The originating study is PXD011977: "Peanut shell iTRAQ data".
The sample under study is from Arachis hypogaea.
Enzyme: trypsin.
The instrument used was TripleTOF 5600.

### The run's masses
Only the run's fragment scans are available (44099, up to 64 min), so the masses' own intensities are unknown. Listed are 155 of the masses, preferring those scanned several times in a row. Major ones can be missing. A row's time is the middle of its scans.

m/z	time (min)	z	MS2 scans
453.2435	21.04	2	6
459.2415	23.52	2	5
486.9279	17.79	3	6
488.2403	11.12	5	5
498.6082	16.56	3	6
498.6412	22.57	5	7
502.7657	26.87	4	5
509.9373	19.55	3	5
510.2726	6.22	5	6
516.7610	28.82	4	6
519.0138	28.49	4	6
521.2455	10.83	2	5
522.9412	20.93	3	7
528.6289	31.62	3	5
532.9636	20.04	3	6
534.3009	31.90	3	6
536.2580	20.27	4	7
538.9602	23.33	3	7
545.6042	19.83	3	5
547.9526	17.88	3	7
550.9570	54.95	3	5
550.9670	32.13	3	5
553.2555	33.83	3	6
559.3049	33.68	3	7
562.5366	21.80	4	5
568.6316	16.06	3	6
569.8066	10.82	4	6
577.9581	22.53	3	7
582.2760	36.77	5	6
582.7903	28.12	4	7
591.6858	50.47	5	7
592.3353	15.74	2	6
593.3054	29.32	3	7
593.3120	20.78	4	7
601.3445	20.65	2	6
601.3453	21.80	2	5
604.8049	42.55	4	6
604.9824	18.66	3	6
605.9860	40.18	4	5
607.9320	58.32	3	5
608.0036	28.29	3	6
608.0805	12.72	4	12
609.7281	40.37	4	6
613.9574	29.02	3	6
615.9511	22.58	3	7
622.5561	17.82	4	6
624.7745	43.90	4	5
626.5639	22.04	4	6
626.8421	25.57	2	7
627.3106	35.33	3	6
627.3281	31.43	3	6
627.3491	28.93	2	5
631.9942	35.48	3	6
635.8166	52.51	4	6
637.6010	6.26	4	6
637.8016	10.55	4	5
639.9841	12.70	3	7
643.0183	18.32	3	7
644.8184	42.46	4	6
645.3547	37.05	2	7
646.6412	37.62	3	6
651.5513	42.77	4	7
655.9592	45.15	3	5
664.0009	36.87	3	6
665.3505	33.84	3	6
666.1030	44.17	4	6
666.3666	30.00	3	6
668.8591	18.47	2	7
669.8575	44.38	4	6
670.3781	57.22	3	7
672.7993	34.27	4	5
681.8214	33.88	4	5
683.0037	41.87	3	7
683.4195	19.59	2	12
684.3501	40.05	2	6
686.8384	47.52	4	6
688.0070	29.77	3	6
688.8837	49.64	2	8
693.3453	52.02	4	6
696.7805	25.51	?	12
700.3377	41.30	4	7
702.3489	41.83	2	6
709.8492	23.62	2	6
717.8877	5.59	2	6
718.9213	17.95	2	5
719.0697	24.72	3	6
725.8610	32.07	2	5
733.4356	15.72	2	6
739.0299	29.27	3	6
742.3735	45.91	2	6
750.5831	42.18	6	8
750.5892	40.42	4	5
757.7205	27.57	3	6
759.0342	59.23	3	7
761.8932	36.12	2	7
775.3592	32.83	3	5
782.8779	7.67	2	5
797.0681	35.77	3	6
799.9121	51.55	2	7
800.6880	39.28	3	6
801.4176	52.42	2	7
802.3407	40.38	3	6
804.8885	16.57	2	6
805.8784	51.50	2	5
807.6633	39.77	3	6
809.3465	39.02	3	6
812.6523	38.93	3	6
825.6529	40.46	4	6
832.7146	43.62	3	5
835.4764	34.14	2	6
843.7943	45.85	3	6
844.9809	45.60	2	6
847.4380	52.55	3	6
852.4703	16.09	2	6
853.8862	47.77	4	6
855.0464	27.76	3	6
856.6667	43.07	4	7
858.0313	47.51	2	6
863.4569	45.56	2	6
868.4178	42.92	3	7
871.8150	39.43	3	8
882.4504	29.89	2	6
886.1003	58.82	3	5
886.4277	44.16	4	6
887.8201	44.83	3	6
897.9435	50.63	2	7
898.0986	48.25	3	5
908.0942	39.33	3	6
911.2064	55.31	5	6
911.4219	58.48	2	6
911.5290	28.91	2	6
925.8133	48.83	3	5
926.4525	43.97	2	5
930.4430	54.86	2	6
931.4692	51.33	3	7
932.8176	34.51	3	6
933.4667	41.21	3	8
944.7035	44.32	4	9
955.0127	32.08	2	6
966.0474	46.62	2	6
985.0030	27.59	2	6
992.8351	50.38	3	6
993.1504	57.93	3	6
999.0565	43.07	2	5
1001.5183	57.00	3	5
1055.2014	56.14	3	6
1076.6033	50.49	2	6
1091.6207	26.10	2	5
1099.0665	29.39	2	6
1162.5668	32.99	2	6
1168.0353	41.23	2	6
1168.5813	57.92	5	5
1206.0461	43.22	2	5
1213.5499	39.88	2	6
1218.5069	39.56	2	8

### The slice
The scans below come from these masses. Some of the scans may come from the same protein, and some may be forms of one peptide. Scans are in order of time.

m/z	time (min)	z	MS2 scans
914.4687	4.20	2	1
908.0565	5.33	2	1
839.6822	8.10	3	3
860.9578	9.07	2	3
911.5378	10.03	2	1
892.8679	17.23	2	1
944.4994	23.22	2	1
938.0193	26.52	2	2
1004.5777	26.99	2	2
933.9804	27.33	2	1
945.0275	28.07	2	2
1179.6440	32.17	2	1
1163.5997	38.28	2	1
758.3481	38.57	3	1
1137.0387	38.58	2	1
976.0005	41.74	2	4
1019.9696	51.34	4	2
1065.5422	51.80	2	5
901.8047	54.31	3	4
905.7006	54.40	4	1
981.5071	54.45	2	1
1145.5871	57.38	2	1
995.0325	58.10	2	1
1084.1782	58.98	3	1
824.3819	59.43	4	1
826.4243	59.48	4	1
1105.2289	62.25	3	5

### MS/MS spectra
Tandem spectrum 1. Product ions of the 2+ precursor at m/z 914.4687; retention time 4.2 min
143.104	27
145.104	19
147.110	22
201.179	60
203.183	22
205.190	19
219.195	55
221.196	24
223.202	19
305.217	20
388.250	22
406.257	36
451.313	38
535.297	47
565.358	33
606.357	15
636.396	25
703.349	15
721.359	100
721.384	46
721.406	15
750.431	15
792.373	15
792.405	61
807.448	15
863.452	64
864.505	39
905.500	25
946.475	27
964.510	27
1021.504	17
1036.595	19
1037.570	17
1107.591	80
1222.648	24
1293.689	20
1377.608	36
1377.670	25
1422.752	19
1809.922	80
ID: [iTRAQ8plex]-TEADAATGGNANK[iTRAQ8plex] 99%
From: Uncharacterized protein (Ahy_B05g075272, A0A444Z0X7)
Fragment ions: b1 = 406.257; y1 = 451.313; b2 = 535.297; y2 = 565.358; y3 = 636.396; b4-18 = 703.349; b4 = 721.359; y4 = 750.431; b5 = 792.405; y5 = 807.448; b6 = 863.452; b7-18 = 946.475; b8 = 1021.504; y9 = 1107.591; y10 = 1222.648; y11 = 1293.689; b12 = 1377.670

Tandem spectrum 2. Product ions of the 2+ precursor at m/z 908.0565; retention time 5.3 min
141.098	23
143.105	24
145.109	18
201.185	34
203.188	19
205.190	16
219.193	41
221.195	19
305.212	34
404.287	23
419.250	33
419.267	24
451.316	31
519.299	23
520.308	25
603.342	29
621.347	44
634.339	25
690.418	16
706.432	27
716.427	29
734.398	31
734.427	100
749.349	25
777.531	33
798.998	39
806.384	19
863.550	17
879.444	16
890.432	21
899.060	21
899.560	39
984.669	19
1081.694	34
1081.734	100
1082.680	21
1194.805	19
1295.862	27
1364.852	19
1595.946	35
ID: [iTRAQ8plex]-NTTIPTK[iTRAQ8plex]K[iTRAQ8plex] 99%
From: Heat shock cognate 70 kDa protein (Ahy_B03g068396, A0A445A9Y6)
Fragment ions: cleaved tag = 305.212; b1 = 419.250; y1 = 451.316; b2 = 520.308; b3-18 = 603.342; b3 = 621.347; b4-18 = 716.427; b4 = 734.427; precursor-18^2 = 899.060; precursor-17^2 = 899.560; y3 = 984.669; y4 = 1081.734; y5 = 1194.805; y6 = 1295.862; b7 = 1364.852

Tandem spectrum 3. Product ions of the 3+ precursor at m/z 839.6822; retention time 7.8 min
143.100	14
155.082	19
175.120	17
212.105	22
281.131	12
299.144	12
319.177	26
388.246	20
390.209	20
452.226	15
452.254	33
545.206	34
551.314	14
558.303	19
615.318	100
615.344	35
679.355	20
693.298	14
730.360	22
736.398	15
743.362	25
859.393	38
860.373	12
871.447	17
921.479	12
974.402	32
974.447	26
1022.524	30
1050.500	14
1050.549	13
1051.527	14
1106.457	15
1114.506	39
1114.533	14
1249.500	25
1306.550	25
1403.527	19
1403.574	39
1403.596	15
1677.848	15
ID: [iTRAQ8plex]-M[Oxidation]YQGAGGEPGGSMDEDGPAAGSR 99%
From: a variant or close relative of Heat shock cognate 70 kDa protein (Ahy_B03g068396, A0A445A9Y6)
Fragment ions: internal PG = 155.082; y1 = 175.120; internal PGG = 212.105; y3 = 319.177; y4 = 390.209; b1 = 452.254; internal PGGSMD = 545.206; b2-64 = 551.314; y6 = 558.303; b2 = 615.318; y15-18^2 = 693.298; y8 = 730.360; b4-64 = 736.398; b3 = 743.362; y9 = 859.393; b5 = 871.447; b7-64 = 921.479; y10 = 974.402; b8 = 1114.506; y13 = 1249.500; y14 = 1306.550; y15 = 1403.596

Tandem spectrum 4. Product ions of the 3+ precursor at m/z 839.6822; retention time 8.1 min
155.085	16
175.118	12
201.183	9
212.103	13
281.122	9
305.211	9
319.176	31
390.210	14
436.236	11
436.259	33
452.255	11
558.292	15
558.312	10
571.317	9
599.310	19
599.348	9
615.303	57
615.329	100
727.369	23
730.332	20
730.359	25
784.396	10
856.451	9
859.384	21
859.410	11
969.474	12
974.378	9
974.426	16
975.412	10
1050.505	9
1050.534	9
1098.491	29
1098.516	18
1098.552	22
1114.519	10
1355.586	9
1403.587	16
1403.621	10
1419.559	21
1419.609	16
Same precursor as scan 3 and at about the same time. A modification may sit on another residue here, which would move the fragments between the two sites. Recurring here: that scan's y1, y3, y4, y6, y8 and y9.
ID: [iTRAQ8plex]-MYQGAGGEPGGSM[Oxidation]DEDGPAAGSR 95%
From: a variant or close relative of Heat shock cognate 70 kDa protein (Ahy_B03g068396, A0A445A9Y6)
Fragment ions: y1 = 175.118; internal PGG = 212.103; cleaved tag = 305.211; y3 = 319.176; y4 = 390.210; b1 = 436.259; y6 = 558.292; a2 = 571.317; b2 = 599.310; y7 = 615.329; b3 = 727.369; y8 = 730.359; b4 = 784.396; y9 = 859.384; b7 = 969.474; y10 = 974.426; b8 = 1098.516; y15-64 = 1355.586; y15 = 1419.559

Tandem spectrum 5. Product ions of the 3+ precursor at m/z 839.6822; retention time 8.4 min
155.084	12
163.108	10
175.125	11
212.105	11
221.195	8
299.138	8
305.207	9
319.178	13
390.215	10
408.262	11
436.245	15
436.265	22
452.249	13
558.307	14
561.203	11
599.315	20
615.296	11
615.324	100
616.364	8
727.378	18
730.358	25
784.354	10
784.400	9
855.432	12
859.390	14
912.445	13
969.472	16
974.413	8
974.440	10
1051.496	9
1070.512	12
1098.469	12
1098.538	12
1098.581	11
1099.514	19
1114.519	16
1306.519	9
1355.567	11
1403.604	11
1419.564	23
Same precursor as scan 3. A modification may sit on another residue here, which would move the fragments between the two sites. Recurring here: scan 3's y3, y4, y6, y8, y9 and y10.
ID: [iTRAQ8plex]-MYQGAGGEPGGSM[Oxidation]DEDGPAAGSR 90% / [iTRAQ8plex]-MYQGAGGEP[Oxidation]GGSMDEDGPAAGSR 5%
The peaks do not settle the modification site.
From: a variant or close relative of Heat shock cognate 70 kDa protein (Ahy_B03g068396, A0A445A9Y6)
Fragment ions (best match): internal PG = 155.084; internal PGG = 212.105; internal PGGS = 299.138; y3 = 319.178; y4 = 390.215; a1 = 408.262; b1 = 436.245; y6 = 558.307; b2 = 599.315; y7 = 615.324; b3 = 727.378; y8 = 730.358; b4 = 784.400; b5 = 855.432; y9 = 859.390; b6 = 912.445; b7 = 969.472; y10 = 974.413; b8 = 1098.538; y15 = 1419.564

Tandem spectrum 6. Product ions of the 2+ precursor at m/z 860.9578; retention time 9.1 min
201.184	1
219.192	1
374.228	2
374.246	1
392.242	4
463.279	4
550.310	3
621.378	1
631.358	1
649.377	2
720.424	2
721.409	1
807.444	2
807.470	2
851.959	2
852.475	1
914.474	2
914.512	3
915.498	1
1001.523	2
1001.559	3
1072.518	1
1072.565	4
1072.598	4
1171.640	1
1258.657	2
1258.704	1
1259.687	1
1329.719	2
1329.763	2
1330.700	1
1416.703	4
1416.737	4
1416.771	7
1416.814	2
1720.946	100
ID: [iTRAQ8plex]-SASVASPSAAAVTAAR 90%
From: phosphopyruvate hydratase (Ahy_B10g105156, A0A444X7E6)
Fragment ions: b1 = 392.242; b2 = 463.279; b3 = 550.310; a4 = 621.378; b4-18 = 631.358; b4 = 649.377; b5 = 720.424; b6 = 807.444; precursor-18^2 = 851.959; precursor-17^2 = 852.475; y10 = 914.512; y11 = 1001.523; y12 = 1072.565; y13 = 1171.640; y14 = 1258.657; y15 = 1329.719; precursor = 1720.946

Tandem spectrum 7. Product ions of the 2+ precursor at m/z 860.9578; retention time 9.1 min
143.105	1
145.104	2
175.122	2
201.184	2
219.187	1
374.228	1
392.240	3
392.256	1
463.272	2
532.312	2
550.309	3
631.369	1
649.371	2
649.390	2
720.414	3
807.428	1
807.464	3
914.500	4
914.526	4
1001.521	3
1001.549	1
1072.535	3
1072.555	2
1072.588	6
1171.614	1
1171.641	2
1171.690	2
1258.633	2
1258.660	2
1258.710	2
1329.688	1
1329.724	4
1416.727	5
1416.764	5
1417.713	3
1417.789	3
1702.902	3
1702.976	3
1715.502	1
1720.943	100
The same precursor as scan 6 and at about the same time. Recurring here: scan 6's b3, b4, b5, y10, y12, y13, y14 and y15.
ID: [iTRAQ8plex]-SASVASPSAAAVTAAR 90%
From: phosphopyruvate hydratase (Ahy_B10g105156, A0A444X7E6)
Fragment ions: y1 = 175.122; b1 = 392.240; b3-18 = 532.312; b3 = 550.309; b4-18 = 631.369; b4 = 649.390; b5 = 720.414; b6 = 807.464; y10 = 914.500; y11 = 1001.549; y12 = 1072.588; y13 = 1171.641; y14 = 1258.660; y15 = 1329.724

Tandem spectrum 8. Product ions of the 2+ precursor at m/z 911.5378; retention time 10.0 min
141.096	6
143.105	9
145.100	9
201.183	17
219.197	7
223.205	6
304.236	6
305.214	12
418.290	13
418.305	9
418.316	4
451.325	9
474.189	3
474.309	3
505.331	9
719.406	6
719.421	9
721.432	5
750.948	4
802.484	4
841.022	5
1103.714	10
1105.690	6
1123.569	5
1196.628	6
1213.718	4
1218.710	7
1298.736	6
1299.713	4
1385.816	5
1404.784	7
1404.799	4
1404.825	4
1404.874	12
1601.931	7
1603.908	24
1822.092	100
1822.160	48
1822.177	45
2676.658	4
ID: [iTRAQ8plex]-LSVDYGK[iTRAQ8plex]K[iTRAQ8plex] 90%
From: Tubulin alpha chain (Ahy_B10g106512, A0A444XB67)
Fragment ions: cleaved tag = 305.214; b1 = 418.290; y1 = 451.325; b2 = 505.331; b4 = 719.421; y4 = 1103.714; y5 = 1218.710; y7 = 1404.825

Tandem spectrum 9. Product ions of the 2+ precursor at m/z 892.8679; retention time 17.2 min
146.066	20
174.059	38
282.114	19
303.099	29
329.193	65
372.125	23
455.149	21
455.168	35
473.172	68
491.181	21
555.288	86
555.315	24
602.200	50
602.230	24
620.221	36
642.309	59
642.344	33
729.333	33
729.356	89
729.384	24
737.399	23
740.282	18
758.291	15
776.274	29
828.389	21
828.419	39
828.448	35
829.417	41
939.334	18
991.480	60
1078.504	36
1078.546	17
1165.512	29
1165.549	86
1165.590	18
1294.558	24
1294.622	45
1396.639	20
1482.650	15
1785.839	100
ID: [Acetyl]-MESTESSYVSSPEGPR 99%
From: K Homology domain-containing protein (Ahy_A09g042730, A0A444XRP0)
Fragment ions: b1 = 174.059; b2 = 303.099; y3 = 329.193; b3-18 = 372.125; b4-18 = 473.172; b4 = 491.181; y5 = 555.288; b5 = 620.221; y6 = 642.309; y7 = 729.356; b7-18 = 776.274; y8 = 828.419; b8-18 = 939.334; y9 = 991.480; y10 = 1078.504; y11 = 1165.549; y14 = 1482.650

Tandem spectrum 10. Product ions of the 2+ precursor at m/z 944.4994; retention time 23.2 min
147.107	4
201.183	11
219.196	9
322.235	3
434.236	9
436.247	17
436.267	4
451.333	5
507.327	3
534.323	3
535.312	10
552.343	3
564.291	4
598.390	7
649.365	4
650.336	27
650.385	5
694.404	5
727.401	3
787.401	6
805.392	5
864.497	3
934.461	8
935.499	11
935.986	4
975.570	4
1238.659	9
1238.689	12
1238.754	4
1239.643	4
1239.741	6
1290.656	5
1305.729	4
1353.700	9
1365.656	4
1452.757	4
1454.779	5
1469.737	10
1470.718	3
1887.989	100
ID: [iTRAQ8plex]-MVNHFVEEFK[iTRAQ8plex] 90%
From: Heat shock cognate 70 kDa protein (Ahy_B03g068396, A0A445A9Y6) (or a close relative)
Fragment ions: b1 = 436.247; a2 = 507.327; b2 = 535.312; y2 = 598.390; b3 = 649.365; precursor-18^2 = 935.499; precursor-17^2 = 935.986; y7 = 1239.643; b8 = 1290.656; y8 = 1353.700; y9 = 1452.757

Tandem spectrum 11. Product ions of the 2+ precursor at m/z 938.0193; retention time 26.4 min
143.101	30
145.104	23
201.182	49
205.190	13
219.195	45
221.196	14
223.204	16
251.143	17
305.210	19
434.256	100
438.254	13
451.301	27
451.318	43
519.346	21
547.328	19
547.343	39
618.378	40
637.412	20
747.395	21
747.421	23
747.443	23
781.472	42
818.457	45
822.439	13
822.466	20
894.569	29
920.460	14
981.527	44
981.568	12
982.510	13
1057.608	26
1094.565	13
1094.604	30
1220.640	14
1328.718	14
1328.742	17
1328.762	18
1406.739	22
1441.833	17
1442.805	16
ID: [iTRAQ8plex]-EIAEAYLGSSVK[iTRAQ8plex] 99%
From: a variant or close relative of Heat shock cognate 70 kDa protein (Ahy_B03g068396, A0A445A9Y6)
Fragment ions: b1 = 434.256; y1 = 451.318; a2 = 519.346; b2 = 547.343; b3 = 618.378; y3 = 637.412; b4 = 747.421; y5 = 781.472; b5 = 818.457; y6 = 894.569; b6 = 981.527; y7 = 1057.608; b7 = 1094.604; b9-18 = 1220.640; y10 = 1328.742; b11-18 = 1406.739; y11 = 1441.833

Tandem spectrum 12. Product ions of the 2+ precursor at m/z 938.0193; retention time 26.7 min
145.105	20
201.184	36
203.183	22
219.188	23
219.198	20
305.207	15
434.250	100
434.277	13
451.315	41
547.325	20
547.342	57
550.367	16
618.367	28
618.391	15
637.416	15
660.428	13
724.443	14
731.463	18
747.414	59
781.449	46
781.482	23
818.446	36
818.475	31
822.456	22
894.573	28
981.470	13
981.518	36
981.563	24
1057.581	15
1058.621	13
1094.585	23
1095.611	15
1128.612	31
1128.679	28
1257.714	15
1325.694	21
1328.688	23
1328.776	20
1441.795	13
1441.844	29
Same precursor as scan 11 and at about the same time. The peaks in common include that scan's b5, b6, b7, y1, y3, y5, y6 and y11.
ID: [iTRAQ8plex]-EIAEAYLGSSVK[iTRAQ8plex] 99%
From: a variant or close relative of Heat shock cognate 70 kDa protein (Ahy_B03g068396, A0A445A9Y6)
Fragment ions: b1 = 434.250; y1 = 451.315; b2 = 547.342; b3 = 618.367; y3 = 637.416; y4 = 724.443; b4 = 747.414; y5 = 781.482; b5 = 818.446; y6 = 894.573; b6 = 981.518; b7 = 1094.585; y8 = 1128.679; y9 = 1257.714; b10 = 1325.694; y11 = 1441.844

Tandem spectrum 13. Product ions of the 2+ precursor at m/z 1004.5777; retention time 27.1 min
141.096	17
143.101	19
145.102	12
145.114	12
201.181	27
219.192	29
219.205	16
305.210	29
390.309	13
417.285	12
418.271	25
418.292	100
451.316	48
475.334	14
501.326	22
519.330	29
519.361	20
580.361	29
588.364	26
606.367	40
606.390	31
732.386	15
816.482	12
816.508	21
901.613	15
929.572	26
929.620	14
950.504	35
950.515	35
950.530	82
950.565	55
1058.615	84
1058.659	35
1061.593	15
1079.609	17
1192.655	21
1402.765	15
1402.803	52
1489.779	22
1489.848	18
ID: [iTRAQ8plex]-ITSPLLEPSSVEK[iTRAQ8plex] 99%
From: Proteasome alpha-type subunits domain-containing protein (Ahy_B09g099764, A0A444XVQ8)
Fragment ions: cleaved tag = 305.210; a1 = 390.309; b1 = 418.292; y1 = 451.316; b2-18 = 501.326; y2 = 580.361; b3-18 = 588.364; b3 = 606.367; b5 = 816.508; y6 = 950.530; b7 = 1058.659; y7-18 = 1061.593; y7 = 1079.609; y8 = 1192.655; y10 = 1402.803; y11 = 1489.848

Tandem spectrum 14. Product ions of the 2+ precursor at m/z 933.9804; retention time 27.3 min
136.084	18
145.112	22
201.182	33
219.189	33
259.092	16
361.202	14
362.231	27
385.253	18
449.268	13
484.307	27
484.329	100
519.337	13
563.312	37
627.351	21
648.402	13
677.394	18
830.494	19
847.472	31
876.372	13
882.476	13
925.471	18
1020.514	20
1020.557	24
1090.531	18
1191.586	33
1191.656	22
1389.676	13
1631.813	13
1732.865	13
ID: [iTRAQ8plex]-GSNITGADFTDVPLR 99%
From: Thylakoid lumenal 15 kDa protein (Ahy_B03g063062, A0A444ZW84)
Fragment ions: b1 = 362.231; y3 = 385.253; b2 = 449.268; y4 = 484.329; b3 = 563.312; y7 = 847.472; precursor-17^2 = 925.471; b8 = 1020.514; y10 = 1090.531; y11 = 1191.586

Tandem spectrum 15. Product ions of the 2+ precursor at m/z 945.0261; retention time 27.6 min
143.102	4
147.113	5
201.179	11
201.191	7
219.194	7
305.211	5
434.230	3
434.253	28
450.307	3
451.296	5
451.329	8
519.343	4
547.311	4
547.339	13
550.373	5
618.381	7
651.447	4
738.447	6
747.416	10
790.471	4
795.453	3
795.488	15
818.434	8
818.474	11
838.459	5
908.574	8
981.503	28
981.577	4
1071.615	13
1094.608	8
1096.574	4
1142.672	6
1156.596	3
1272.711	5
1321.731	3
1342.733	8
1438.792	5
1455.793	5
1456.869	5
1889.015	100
ID: [iTRAQ8plex]-EIAEAYLGSTVK[iTRAQ8plex] 99%
From: a variant or close relative of Heat shock cognate 70 kDa protein (Ahy_B03g068396, A0A445A9Y6)
Fragment ions: cleaved tag = 305.211; b1 = 434.253; a2 = 519.343; b2 = 547.339; b3 = 618.381; y3 = 651.447; b4 = 747.416; y5 = 795.488; y6 = 908.574; b6 = 981.503; y7 = 1071.615; b7 = 1094.608; y8 = 1142.672; y10 = 1342.733; b11 = 1438.792

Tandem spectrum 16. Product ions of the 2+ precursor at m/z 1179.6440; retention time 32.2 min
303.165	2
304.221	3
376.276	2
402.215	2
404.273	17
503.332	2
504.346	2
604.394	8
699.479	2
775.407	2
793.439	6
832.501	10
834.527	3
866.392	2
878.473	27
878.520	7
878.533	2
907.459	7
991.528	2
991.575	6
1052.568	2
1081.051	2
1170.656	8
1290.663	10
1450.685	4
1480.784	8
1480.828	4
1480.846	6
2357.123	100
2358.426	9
ID: [iTRAQ8plex]-VVTIDGYTDVLPSNEK[iTRAQ8plex] 90%
From: Cysteine proteinase (Ahy_A07g034559, A0A445CC66)
Fragment ions: b1 = 404.273; b3 = 604.394; b4-18 = 699.479; b5 = 832.501; y5 = 878.473; y6 = 991.575; b7 = 1052.568; precursor-18^2 = 1170.656; b11 = 1480.828

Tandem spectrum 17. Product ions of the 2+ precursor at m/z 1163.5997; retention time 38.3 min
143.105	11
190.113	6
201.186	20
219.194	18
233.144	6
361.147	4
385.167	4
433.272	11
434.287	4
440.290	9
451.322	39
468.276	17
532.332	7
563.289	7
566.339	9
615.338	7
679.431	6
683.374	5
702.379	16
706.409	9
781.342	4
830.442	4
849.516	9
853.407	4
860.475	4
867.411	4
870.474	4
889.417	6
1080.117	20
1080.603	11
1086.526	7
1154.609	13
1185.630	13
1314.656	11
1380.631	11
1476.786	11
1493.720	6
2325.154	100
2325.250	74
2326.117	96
ID: [iTRAQ8plex]-YFSPSEAVEYGIIDK[iTRAQ8plex] 99%
From: ATP-dependent Clp protease proteolytic subunit (Ahy_B01g053523, A0A445ARW4)
Fragment ions: y1-17 = 434.287; a1 = 440.290; y1 = 451.322; b1 = 468.276; y2 = 566.339; b2 = 615.338; y3 = 679.431; b3 = 702.379; b7 = 1086.526; precursor-18^2 = 1154.609; b8 = 1185.630; b9 = 1314.656

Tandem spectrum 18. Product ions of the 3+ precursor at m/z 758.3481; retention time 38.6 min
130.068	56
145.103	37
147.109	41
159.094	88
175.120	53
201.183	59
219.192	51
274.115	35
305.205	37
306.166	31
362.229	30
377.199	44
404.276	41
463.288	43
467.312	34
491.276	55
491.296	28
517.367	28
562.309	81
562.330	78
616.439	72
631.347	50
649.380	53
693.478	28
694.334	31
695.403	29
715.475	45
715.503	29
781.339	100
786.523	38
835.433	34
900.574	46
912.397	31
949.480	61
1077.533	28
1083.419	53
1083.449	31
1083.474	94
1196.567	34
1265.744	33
ID: [iTRAQ8plex]-WASWNQLGNMSSTEAMR 99%
From: ACB domain-containing protein (Ahy_A09g044692, A0A445BKI9)
Fragment ions: Imm-W = 159.094; y1 = 175.120; y3 = 377.199; b1 = 491.296; b2 = 562.330; b3-18 = 631.347; y7 = 781.339; b4 = 835.433; y8 = 912.397; b5 = 949.480; b6 = 1077.533; y10 = 1083.449

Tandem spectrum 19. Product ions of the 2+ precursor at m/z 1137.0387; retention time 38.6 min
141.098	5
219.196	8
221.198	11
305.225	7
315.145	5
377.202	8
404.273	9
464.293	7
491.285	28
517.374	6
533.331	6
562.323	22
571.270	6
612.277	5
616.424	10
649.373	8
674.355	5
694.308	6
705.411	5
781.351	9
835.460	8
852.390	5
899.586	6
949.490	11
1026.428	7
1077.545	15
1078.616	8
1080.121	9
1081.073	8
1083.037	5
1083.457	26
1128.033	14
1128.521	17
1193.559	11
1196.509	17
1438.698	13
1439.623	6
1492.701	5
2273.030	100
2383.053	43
The same neutral mass as scan 18, in a different charge state and at about the same time. The peaks in common include that scan's b1, b2, b5, b6, y3, y7 and y10.
ID: [iTRAQ8plex]-WASWNQLGNMSSTEAMR 99%
From: ACB domain-containing protein (Ahy_A09g044692, A0A445BKI9)
Fragment ions: y3 = 377.202; b1 = 491.285; b2 = 562.323; b3 = 649.373; y6 = 694.308; y7 = 781.351; b5 = 949.490; y9 = 1026.428; b6 = 1077.545; y10 = 1083.457; precursor-18^2 = 1128.033; precursor-17^2 = 1128.521

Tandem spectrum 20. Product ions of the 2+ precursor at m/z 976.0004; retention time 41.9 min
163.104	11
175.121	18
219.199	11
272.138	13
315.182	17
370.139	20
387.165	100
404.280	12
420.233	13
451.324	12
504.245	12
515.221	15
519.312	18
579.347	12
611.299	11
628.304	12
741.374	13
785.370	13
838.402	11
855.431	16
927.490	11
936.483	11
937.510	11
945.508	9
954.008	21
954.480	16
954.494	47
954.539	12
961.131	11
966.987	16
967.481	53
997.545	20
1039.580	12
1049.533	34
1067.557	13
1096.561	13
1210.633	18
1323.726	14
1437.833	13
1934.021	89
ID: RDDQILNVLVTYTASSR 99%
From: Lectin (Ahy_B09g098987, A0A444XSL0)
Fragment ions: y1 = 175.121; b2 = 272.138; b3-17 = 370.139; b3 = 387.165; y5-17 = 504.245; b4 = 515.221; b5 = 628.304; b6 = 741.374; y7 = 785.370; b7-17 = 838.402; b7 = 855.431; b8-18 = 936.483; b8 = 954.494; y9 = 997.545; y11 = 1210.633; y12 = 1323.726

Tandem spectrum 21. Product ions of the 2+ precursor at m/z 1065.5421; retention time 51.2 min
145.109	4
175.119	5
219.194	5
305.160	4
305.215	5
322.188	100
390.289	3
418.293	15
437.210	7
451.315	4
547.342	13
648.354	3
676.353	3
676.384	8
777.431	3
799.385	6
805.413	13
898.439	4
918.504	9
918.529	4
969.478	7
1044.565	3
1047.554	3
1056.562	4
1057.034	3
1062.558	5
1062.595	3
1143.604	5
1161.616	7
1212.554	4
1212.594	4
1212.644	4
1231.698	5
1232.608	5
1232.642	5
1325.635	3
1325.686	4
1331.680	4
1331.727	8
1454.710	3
ID: [iTRAQ8plex]-IEEELGSVRYAGEAFR 90% / [iTRAQ8plex]-IEEELGSVAVYAGANFR via the M+1 peak 10%
The fragments do not clearly separate these candidates.
From: phosphopyruvate hydratase (Ahy_B10g105156, A0A444X7E6)
Fragment ions (best match): y1 = 175.119; y2-17 = 305.160; y2 = 322.188; b1 = 418.293; b2 = 547.342; b3 = 676.384; b4 = 805.413; b5 = 918.504; y8 = 969.478; b7-18 = 1044.565; precursor-18^2 = 1056.562; precursor-17^2 = 1057.034; b7 = 1062.558; b8-18 = 1143.604; b8 = 1161.616; y11 = 1212.594; y12 = 1325.686; y13 = 1454.710

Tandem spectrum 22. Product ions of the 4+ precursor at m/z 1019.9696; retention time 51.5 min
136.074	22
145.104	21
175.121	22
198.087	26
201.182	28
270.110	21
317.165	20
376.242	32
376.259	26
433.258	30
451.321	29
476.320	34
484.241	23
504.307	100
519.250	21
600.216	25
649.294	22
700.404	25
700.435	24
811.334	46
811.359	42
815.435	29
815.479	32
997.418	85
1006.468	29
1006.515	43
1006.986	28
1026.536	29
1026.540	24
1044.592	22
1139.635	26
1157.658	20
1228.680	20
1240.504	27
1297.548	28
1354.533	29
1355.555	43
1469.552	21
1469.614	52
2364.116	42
ID: [iTRAQ8plex]-AGAPVDQTIAALSDHMEPGDTIIDGGNEWYENTER 90%
From: 6-phosphogluconate dehydrogenase, decarboxylating (Ahy_A04g020728, A0A445DIG0)
Fragment ions: Imm-Y = 136.074; y1 = 175.121; internal PGD = 270.110; b1 = 376.242; a3 = 476.320; internal PGDTI = 484.241; b3 = 504.307; y4 = 519.250; b5 = 700.435; y6 = 811.359; y7 = 997.418; b17^2 = 1006.515; b8-18 = 1026.540; b9-18 = 1139.635; b9 = 1157.658; b10 = 1228.680; y9 = 1240.504; y10 = 1297.548; y12 = 1469.614; b21-18 = 2364.116

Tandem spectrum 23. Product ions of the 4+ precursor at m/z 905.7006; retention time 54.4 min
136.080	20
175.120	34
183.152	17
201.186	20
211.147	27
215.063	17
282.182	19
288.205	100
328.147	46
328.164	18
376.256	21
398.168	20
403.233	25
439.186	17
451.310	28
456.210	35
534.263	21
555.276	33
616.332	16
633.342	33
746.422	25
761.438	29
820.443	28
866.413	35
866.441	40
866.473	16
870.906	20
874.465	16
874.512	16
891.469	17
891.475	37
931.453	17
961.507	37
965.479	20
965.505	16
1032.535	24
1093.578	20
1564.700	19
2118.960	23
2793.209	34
ID: no reliable match

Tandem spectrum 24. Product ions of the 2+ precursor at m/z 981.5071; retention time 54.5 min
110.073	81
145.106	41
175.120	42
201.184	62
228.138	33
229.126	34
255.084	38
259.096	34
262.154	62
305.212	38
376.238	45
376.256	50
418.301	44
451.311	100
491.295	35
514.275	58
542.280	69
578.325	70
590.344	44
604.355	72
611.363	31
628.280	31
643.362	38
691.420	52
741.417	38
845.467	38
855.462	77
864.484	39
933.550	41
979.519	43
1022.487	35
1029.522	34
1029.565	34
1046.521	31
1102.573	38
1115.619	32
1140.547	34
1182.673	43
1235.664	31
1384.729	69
ID: [iTRAQ8plex]-AAMILESLVSEPQNR 90%
From: SWI/SNF-like complex subunit BAF250 C-terminal domain-containing protein (Ahy_A02g008807, A0A445EF83)
Fragment ions: y1 = 175.120; cleaved tag = 305.212; b1 = 376.256; y4 = 514.275; b3 = 578.325; b4 = 691.420; b6 = 933.550; y9 = 1029.522; y10-18 = 1140.547; y12 = 1384.729

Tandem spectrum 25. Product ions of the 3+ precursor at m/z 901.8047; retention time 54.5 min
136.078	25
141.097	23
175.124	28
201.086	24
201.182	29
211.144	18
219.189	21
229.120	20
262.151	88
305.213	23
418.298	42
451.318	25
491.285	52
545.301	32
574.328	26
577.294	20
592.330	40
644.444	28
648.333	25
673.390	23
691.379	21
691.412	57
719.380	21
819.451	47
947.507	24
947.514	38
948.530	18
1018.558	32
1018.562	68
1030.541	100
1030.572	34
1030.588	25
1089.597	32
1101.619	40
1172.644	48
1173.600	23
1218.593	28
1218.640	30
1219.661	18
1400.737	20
ID: [iTRAQ8plex]-WTVQQAAELSIAAPTIAASLDSR 99%
From: 6-phosphogluconate dehydrogenase, decarboxylating (Ahy_A04g020728, A0A445DIG0)
Fragment ions: internal AE = 201.086; internal LD = 229.120; y2 = 262.151; cleaved tag = 305.213; b1 = 491.285; b2-18 = 574.328; y5 = 577.294; b2 = 592.330; y6 = 648.333; b3-18 = 673.390; b3 = 691.412; y7 = 719.380; b4 = 819.451; b5 = 947.514; b6 = 1018.562; y10 = 1030.541; b7 = 1089.597; y12 = 1172.644; b8 = 1218.640; b10-18 = 1400.737

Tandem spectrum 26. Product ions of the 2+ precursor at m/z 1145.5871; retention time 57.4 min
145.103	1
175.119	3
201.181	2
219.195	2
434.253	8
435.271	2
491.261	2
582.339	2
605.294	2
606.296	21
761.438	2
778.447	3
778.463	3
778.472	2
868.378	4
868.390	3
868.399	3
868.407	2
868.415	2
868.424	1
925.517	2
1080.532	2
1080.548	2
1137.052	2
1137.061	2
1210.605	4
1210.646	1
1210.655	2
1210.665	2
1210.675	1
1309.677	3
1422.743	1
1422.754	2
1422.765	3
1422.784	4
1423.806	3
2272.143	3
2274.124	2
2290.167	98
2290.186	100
ID: [iTRAQ8plex]-EGN[Deamidated]FDLVGNNFPVFFIR 95%
From: Catalase (Ahy_A08g037744, A0A445BRP0)
Fragment ions: y1 = 175.119; b1 = 434.253; y3 = 435.271; y4 = 582.339; b3 = 606.296; y6-17 = 761.438; y6 = 778.463; b5 = 868.399; y7 = 925.517; b7 = 1080.548; y10 = 1210.646; y12 = 1422.784; precursor = 2290.186

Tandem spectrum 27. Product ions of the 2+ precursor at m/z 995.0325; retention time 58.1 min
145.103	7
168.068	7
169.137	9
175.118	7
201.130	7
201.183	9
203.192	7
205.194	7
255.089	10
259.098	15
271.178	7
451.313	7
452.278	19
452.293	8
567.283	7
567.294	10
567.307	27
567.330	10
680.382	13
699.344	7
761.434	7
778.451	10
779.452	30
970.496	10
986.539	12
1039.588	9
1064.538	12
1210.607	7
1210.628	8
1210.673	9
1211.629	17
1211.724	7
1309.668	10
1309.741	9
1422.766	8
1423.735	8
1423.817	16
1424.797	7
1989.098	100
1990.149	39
Compared with scan 26, this peptide measures about 301.11 Da lighter. Shared peaks include scan 26's y1, y6, y10 and y12. Moved by the same mass: that scan's b7 to 779.452 (b4 here).
ID: [iTRAQ8plex]-FDLVGNNFPVFFIR 99%
From: Catalase (Ahy_A08g037744, A0A445BRP0)
Fragment ions: y1 = 175.118; y2-17 = 271.178; b1 = 452.278; b2 = 567.307; b3 = 680.382; y6-17 = 761.434; y6 = 778.451; b4 = 779.452; precursor-17^2 = 986.539; y8 = 1039.588; y10 = 1210.628; b8 = 1211.629; y12 = 1422.766

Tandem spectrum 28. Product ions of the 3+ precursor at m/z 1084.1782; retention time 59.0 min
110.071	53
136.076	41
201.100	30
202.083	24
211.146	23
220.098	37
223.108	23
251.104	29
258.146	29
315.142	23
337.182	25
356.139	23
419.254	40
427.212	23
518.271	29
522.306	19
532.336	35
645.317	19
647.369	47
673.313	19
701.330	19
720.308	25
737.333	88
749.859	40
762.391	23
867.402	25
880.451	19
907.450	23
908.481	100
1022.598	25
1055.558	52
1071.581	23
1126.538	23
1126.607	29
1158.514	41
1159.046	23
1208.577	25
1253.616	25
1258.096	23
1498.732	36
ID: [iTRAQ8plex]-NIDNFFAENEMLAFSMHVVPGISYSN 90%
From: Catalase (Ahy_A08g037744, A0A445BRP0)
Fragment ions: Imm-H = 110.071; Imm-Y = 136.076; y2-18 = 202.083; internal SY-28 = 223.108; internal SY = 251.104; internal GIS = 258.146; internal SMH = 356.139; b1 = 419.254; b2 = 532.336; b3 = 647.369; y7-17 = 720.308; y7 = 737.333; b5 = 908.481; b6 = 1055.558; b10 = 1498.732

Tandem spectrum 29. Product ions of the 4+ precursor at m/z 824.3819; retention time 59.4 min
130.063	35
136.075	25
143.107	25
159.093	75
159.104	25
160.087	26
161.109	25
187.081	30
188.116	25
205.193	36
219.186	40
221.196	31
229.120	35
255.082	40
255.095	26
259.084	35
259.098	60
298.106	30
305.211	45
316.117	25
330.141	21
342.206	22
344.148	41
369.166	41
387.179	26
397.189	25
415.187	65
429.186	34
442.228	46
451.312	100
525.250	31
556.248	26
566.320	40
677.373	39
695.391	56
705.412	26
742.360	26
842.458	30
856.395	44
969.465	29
ID: IDDAIEQAIQWLDANQLAEADEFEDK[iTRAQ8plex] 90%
From: a variant or close relative of Heat shock cognate 70 kDa protein (Ahy_B03g068396, A0A445A9Y6)
Fragment ions: Imm-W = 159.093; b2 = 229.120; internal EAD-18 = 298.106; internal EAD = 316.117; b3 = 344.148; b4 = 415.187; y3-18 = 677.373; y3 = 695.391; y4 = 842.458

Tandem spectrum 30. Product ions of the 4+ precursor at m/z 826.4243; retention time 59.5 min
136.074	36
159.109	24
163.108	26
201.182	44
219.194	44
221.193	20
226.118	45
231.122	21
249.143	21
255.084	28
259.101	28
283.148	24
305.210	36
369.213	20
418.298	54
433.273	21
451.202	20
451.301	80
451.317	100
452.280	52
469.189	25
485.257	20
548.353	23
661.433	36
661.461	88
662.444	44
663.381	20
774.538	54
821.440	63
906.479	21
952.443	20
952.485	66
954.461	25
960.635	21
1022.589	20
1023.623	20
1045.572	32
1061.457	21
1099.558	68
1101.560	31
ID: [iTRAQ8plex]-FPGGGTMFPQGADAYIDELASVIPIK[iTRAQ8plex] 90%
From: Methyltransferase (Ahy_B01g053374, A0A445ARP6)
Fragment ions: Imm-Y = 136.074; internal PQ = 226.118; cleaved tag = 305.210; y1 = 451.317; b1 = 452.280; y3 = 661.461; b4 = 663.381; y4 = 774.538; b6 = 821.440; b7 = 952.485; y6 = 960.635; y17-17^2 = 1045.572; b8 = 1099.558

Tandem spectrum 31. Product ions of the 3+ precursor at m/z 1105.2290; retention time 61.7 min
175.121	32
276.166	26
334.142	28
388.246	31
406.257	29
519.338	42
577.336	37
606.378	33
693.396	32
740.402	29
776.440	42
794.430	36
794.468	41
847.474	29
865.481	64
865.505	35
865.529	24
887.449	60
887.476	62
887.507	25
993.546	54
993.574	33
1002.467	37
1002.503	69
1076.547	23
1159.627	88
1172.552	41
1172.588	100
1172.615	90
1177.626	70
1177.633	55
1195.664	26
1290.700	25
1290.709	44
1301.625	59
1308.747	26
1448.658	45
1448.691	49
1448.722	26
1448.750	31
ID: [iTRAQ8plex]-TLSSTAQTTIEIDSLFEGIDFYSTITR 99%
From: a variant or close relative of Heat shock cognate 70 kDa protein (Ahy_B03g068396, A0A445A9Y6)
Fragment ions: y1 = 175.121; y2 = 276.166; internal FEG = 334.142; b1 = 406.257; b2 = 519.338; y5 = 577.336; b3 = 606.378; b4 = 693.396; y6 = 740.402; b5-18 = 776.440; b5 = 794.468; b6-18 = 847.474; b6 = 865.505; y7 = 887.449; b7 = 993.546; y8 = 1002.503; y10 = 1172.588; b9-18 = 1177.633; b9 = 1195.664; b10-18 = 1290.709; y11 = 1301.625; b10 = 1308.747; y12 = 1448.691

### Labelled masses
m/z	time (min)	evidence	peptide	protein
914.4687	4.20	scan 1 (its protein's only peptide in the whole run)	[iTRAQ8plex]-TEADAATGGNANK[iTRAQ8plex]	Uncharacterized protein (A0A444Z0X7) (rests on one peptide)
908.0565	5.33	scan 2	[iTRAQ8plex]-NTTIPTK[iTRAQ8plex]K[iTRAQ8plex]	Heat shock cognate 70 kDa protein (A0A445A9Y6)
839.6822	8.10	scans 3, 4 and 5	[iTRAQ8plex]-M[Oxidation]YQGAGGEPGGSMDEDGPAAGSR	a variant or close relative of Heat shock cognate 70 kDa protein (A0A445A9Y6)
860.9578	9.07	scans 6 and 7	[iTRAQ8plex]-SASVASPSAAAVTAAR	phosphopyruvate hydratase (A0A444X7E6)
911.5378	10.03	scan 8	[iTRAQ8plex]-LSVDYGK[iTRAQ8plex]K[iTRAQ8plex]	Tubulin alpha chain (A0A444XB67)
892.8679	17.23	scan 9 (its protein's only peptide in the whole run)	[Acetyl]-MESTESSYVSSPEGPR	K Homology domain-containing protein (A0A444XRP0) (rests on one peptide)
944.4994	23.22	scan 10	[iTRAQ8plex]-MVNHFVEEFK[iTRAQ8plex]	Heat shock cognate 70 kDa protein (A0A445A9Y6) (or a close relative)
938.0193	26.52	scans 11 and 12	[iTRAQ8plex]-EIAEAYLGSSVK[iTRAQ8plex]	a variant or close relative of Heat shock cognate 70 kDa protein (A0A445A9Y6)
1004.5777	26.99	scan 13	[iTRAQ8plex]-ITSPLLEPSSVEK[iTRAQ8plex]	Proteasome alpha-type subunits domain-containing protein (A0A444XVQ8)
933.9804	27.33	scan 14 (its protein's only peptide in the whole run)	[iTRAQ8plex]-GSNITGADFTDVPLR	Thylakoid lumenal 15 kDa protein (A0A444ZW84) (rests on one peptide)
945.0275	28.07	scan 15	[iTRAQ8plex]-EIAEAYLGSTVK[iTRAQ8plex]	a variant or close relative of Heat shock cognate 70 kDa protein (A0A445A9Y6)
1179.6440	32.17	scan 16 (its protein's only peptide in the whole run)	[iTRAQ8plex]-VVTIDGYTDVLPSNEK[iTRAQ8plex]	Cysteine proteinase (A0A445CC66) (rests on one peptide)
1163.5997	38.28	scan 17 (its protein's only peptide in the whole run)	[iTRAQ8plex]-YFSPSEAVEYGIIDK[iTRAQ8plex]	ATP-dependent Clp protease proteolytic subunit (A0A445ARW4) (rests on one peptide)
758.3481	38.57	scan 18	[iTRAQ8plex]-WASWNQLGNMSSTEAMR	ACB domain-containing protein (A0A445BKI9)
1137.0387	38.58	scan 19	[iTRAQ8plex]-WASWNQLGNMSSTEAMR	ACB domain-containing protein (A0A445BKI9)
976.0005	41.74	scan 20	RDDQILNVLVTYTASSR	Lectin (A0A444XSL0)
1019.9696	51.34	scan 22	[iTRAQ8plex]-AGAPVDQTIAALSDHMEPGDTIIDGGNEWYENTER	6-phosphogluconate dehydrogenase, decarboxylating (A0A445DIG0)
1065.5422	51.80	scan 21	[iTRAQ8plex]-IEEELGSVRYAGEAFR	phosphopyruvate hydratase (A0A444X7E6)
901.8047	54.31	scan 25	[iTRAQ8plex]-WTVQQAAELSIAAPTIAASLDSR	6-phosphogluconate dehydrogenase, decarboxylating (A0A445DIG0)
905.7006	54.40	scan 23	unknown	-
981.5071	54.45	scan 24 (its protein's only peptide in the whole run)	[iTRAQ8plex]-AAMILESLVSEPQNR	SWI/SNF-like complex subunit BAF250 C-terminal domain-containing protein (A0A445EF83) (rests on one peptide)
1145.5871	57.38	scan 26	[iTRAQ8plex]-EGN[Deamidated]FDLVGNNFPVFFIR	Catalase (A0A445BRP0)
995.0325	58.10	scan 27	[iTRAQ8plex]-FDLVGNNFPVFFIR	Catalase (A0A445BRP0)
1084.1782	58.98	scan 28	[iTRAQ8plex]-NIDNFFAENEMLAFSMHVVPGISYSN	Catalase (A0A445BRP0)
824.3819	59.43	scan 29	IDDAIEQAIQWLDANQLAEADEFEDK[iTRAQ8plex]	a variant or close relative of Heat shock cognate 70 kDa protein (A0A445A9Y6)
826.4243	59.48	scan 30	[iTRAQ8plex]-FPGGGTMFPQGADAYIDELASVIPIK[iTRAQ8plex]	Methyltransferase (A0A445ARP6)
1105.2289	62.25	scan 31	[iTRAQ8plex]-TLSSTAQTTIEIDSLFEGIDFYSTITR	a variant or close relative of Heat shock cognate 70 kDa protein (A0A445A9Y6)

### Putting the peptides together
- Scans 2, 3, 4, 5, 10, 11, 12, 15, 29 and 31: 7 peptides of Heat shock cognate 70 kDa protein (Ahy_B03g068396, A0A445A9Y6) or of its close relatives.
- Scans 6, 7 and 21: 2 peptides of phosphopyruvate hydratase (Ahy_B10g105156, A0A444X7E6). These scans cover residues 45-60 and 473-488 of its 490 residues.
- Scans 22 and 25: 2 peptides of 6-phosphogluconate dehydrogenase, decarboxylating (Ahy_A04g020728, A0A445DIG0). These scans cover residues 83-117 and 273-295 of its 497 residues.
- Scans 26, 27 and 28: 3 peptides of Catalase (Ahy_A08g037744, A0A445BRP0). These scans cover residues 130-146 and 311-336 of its 491 residues.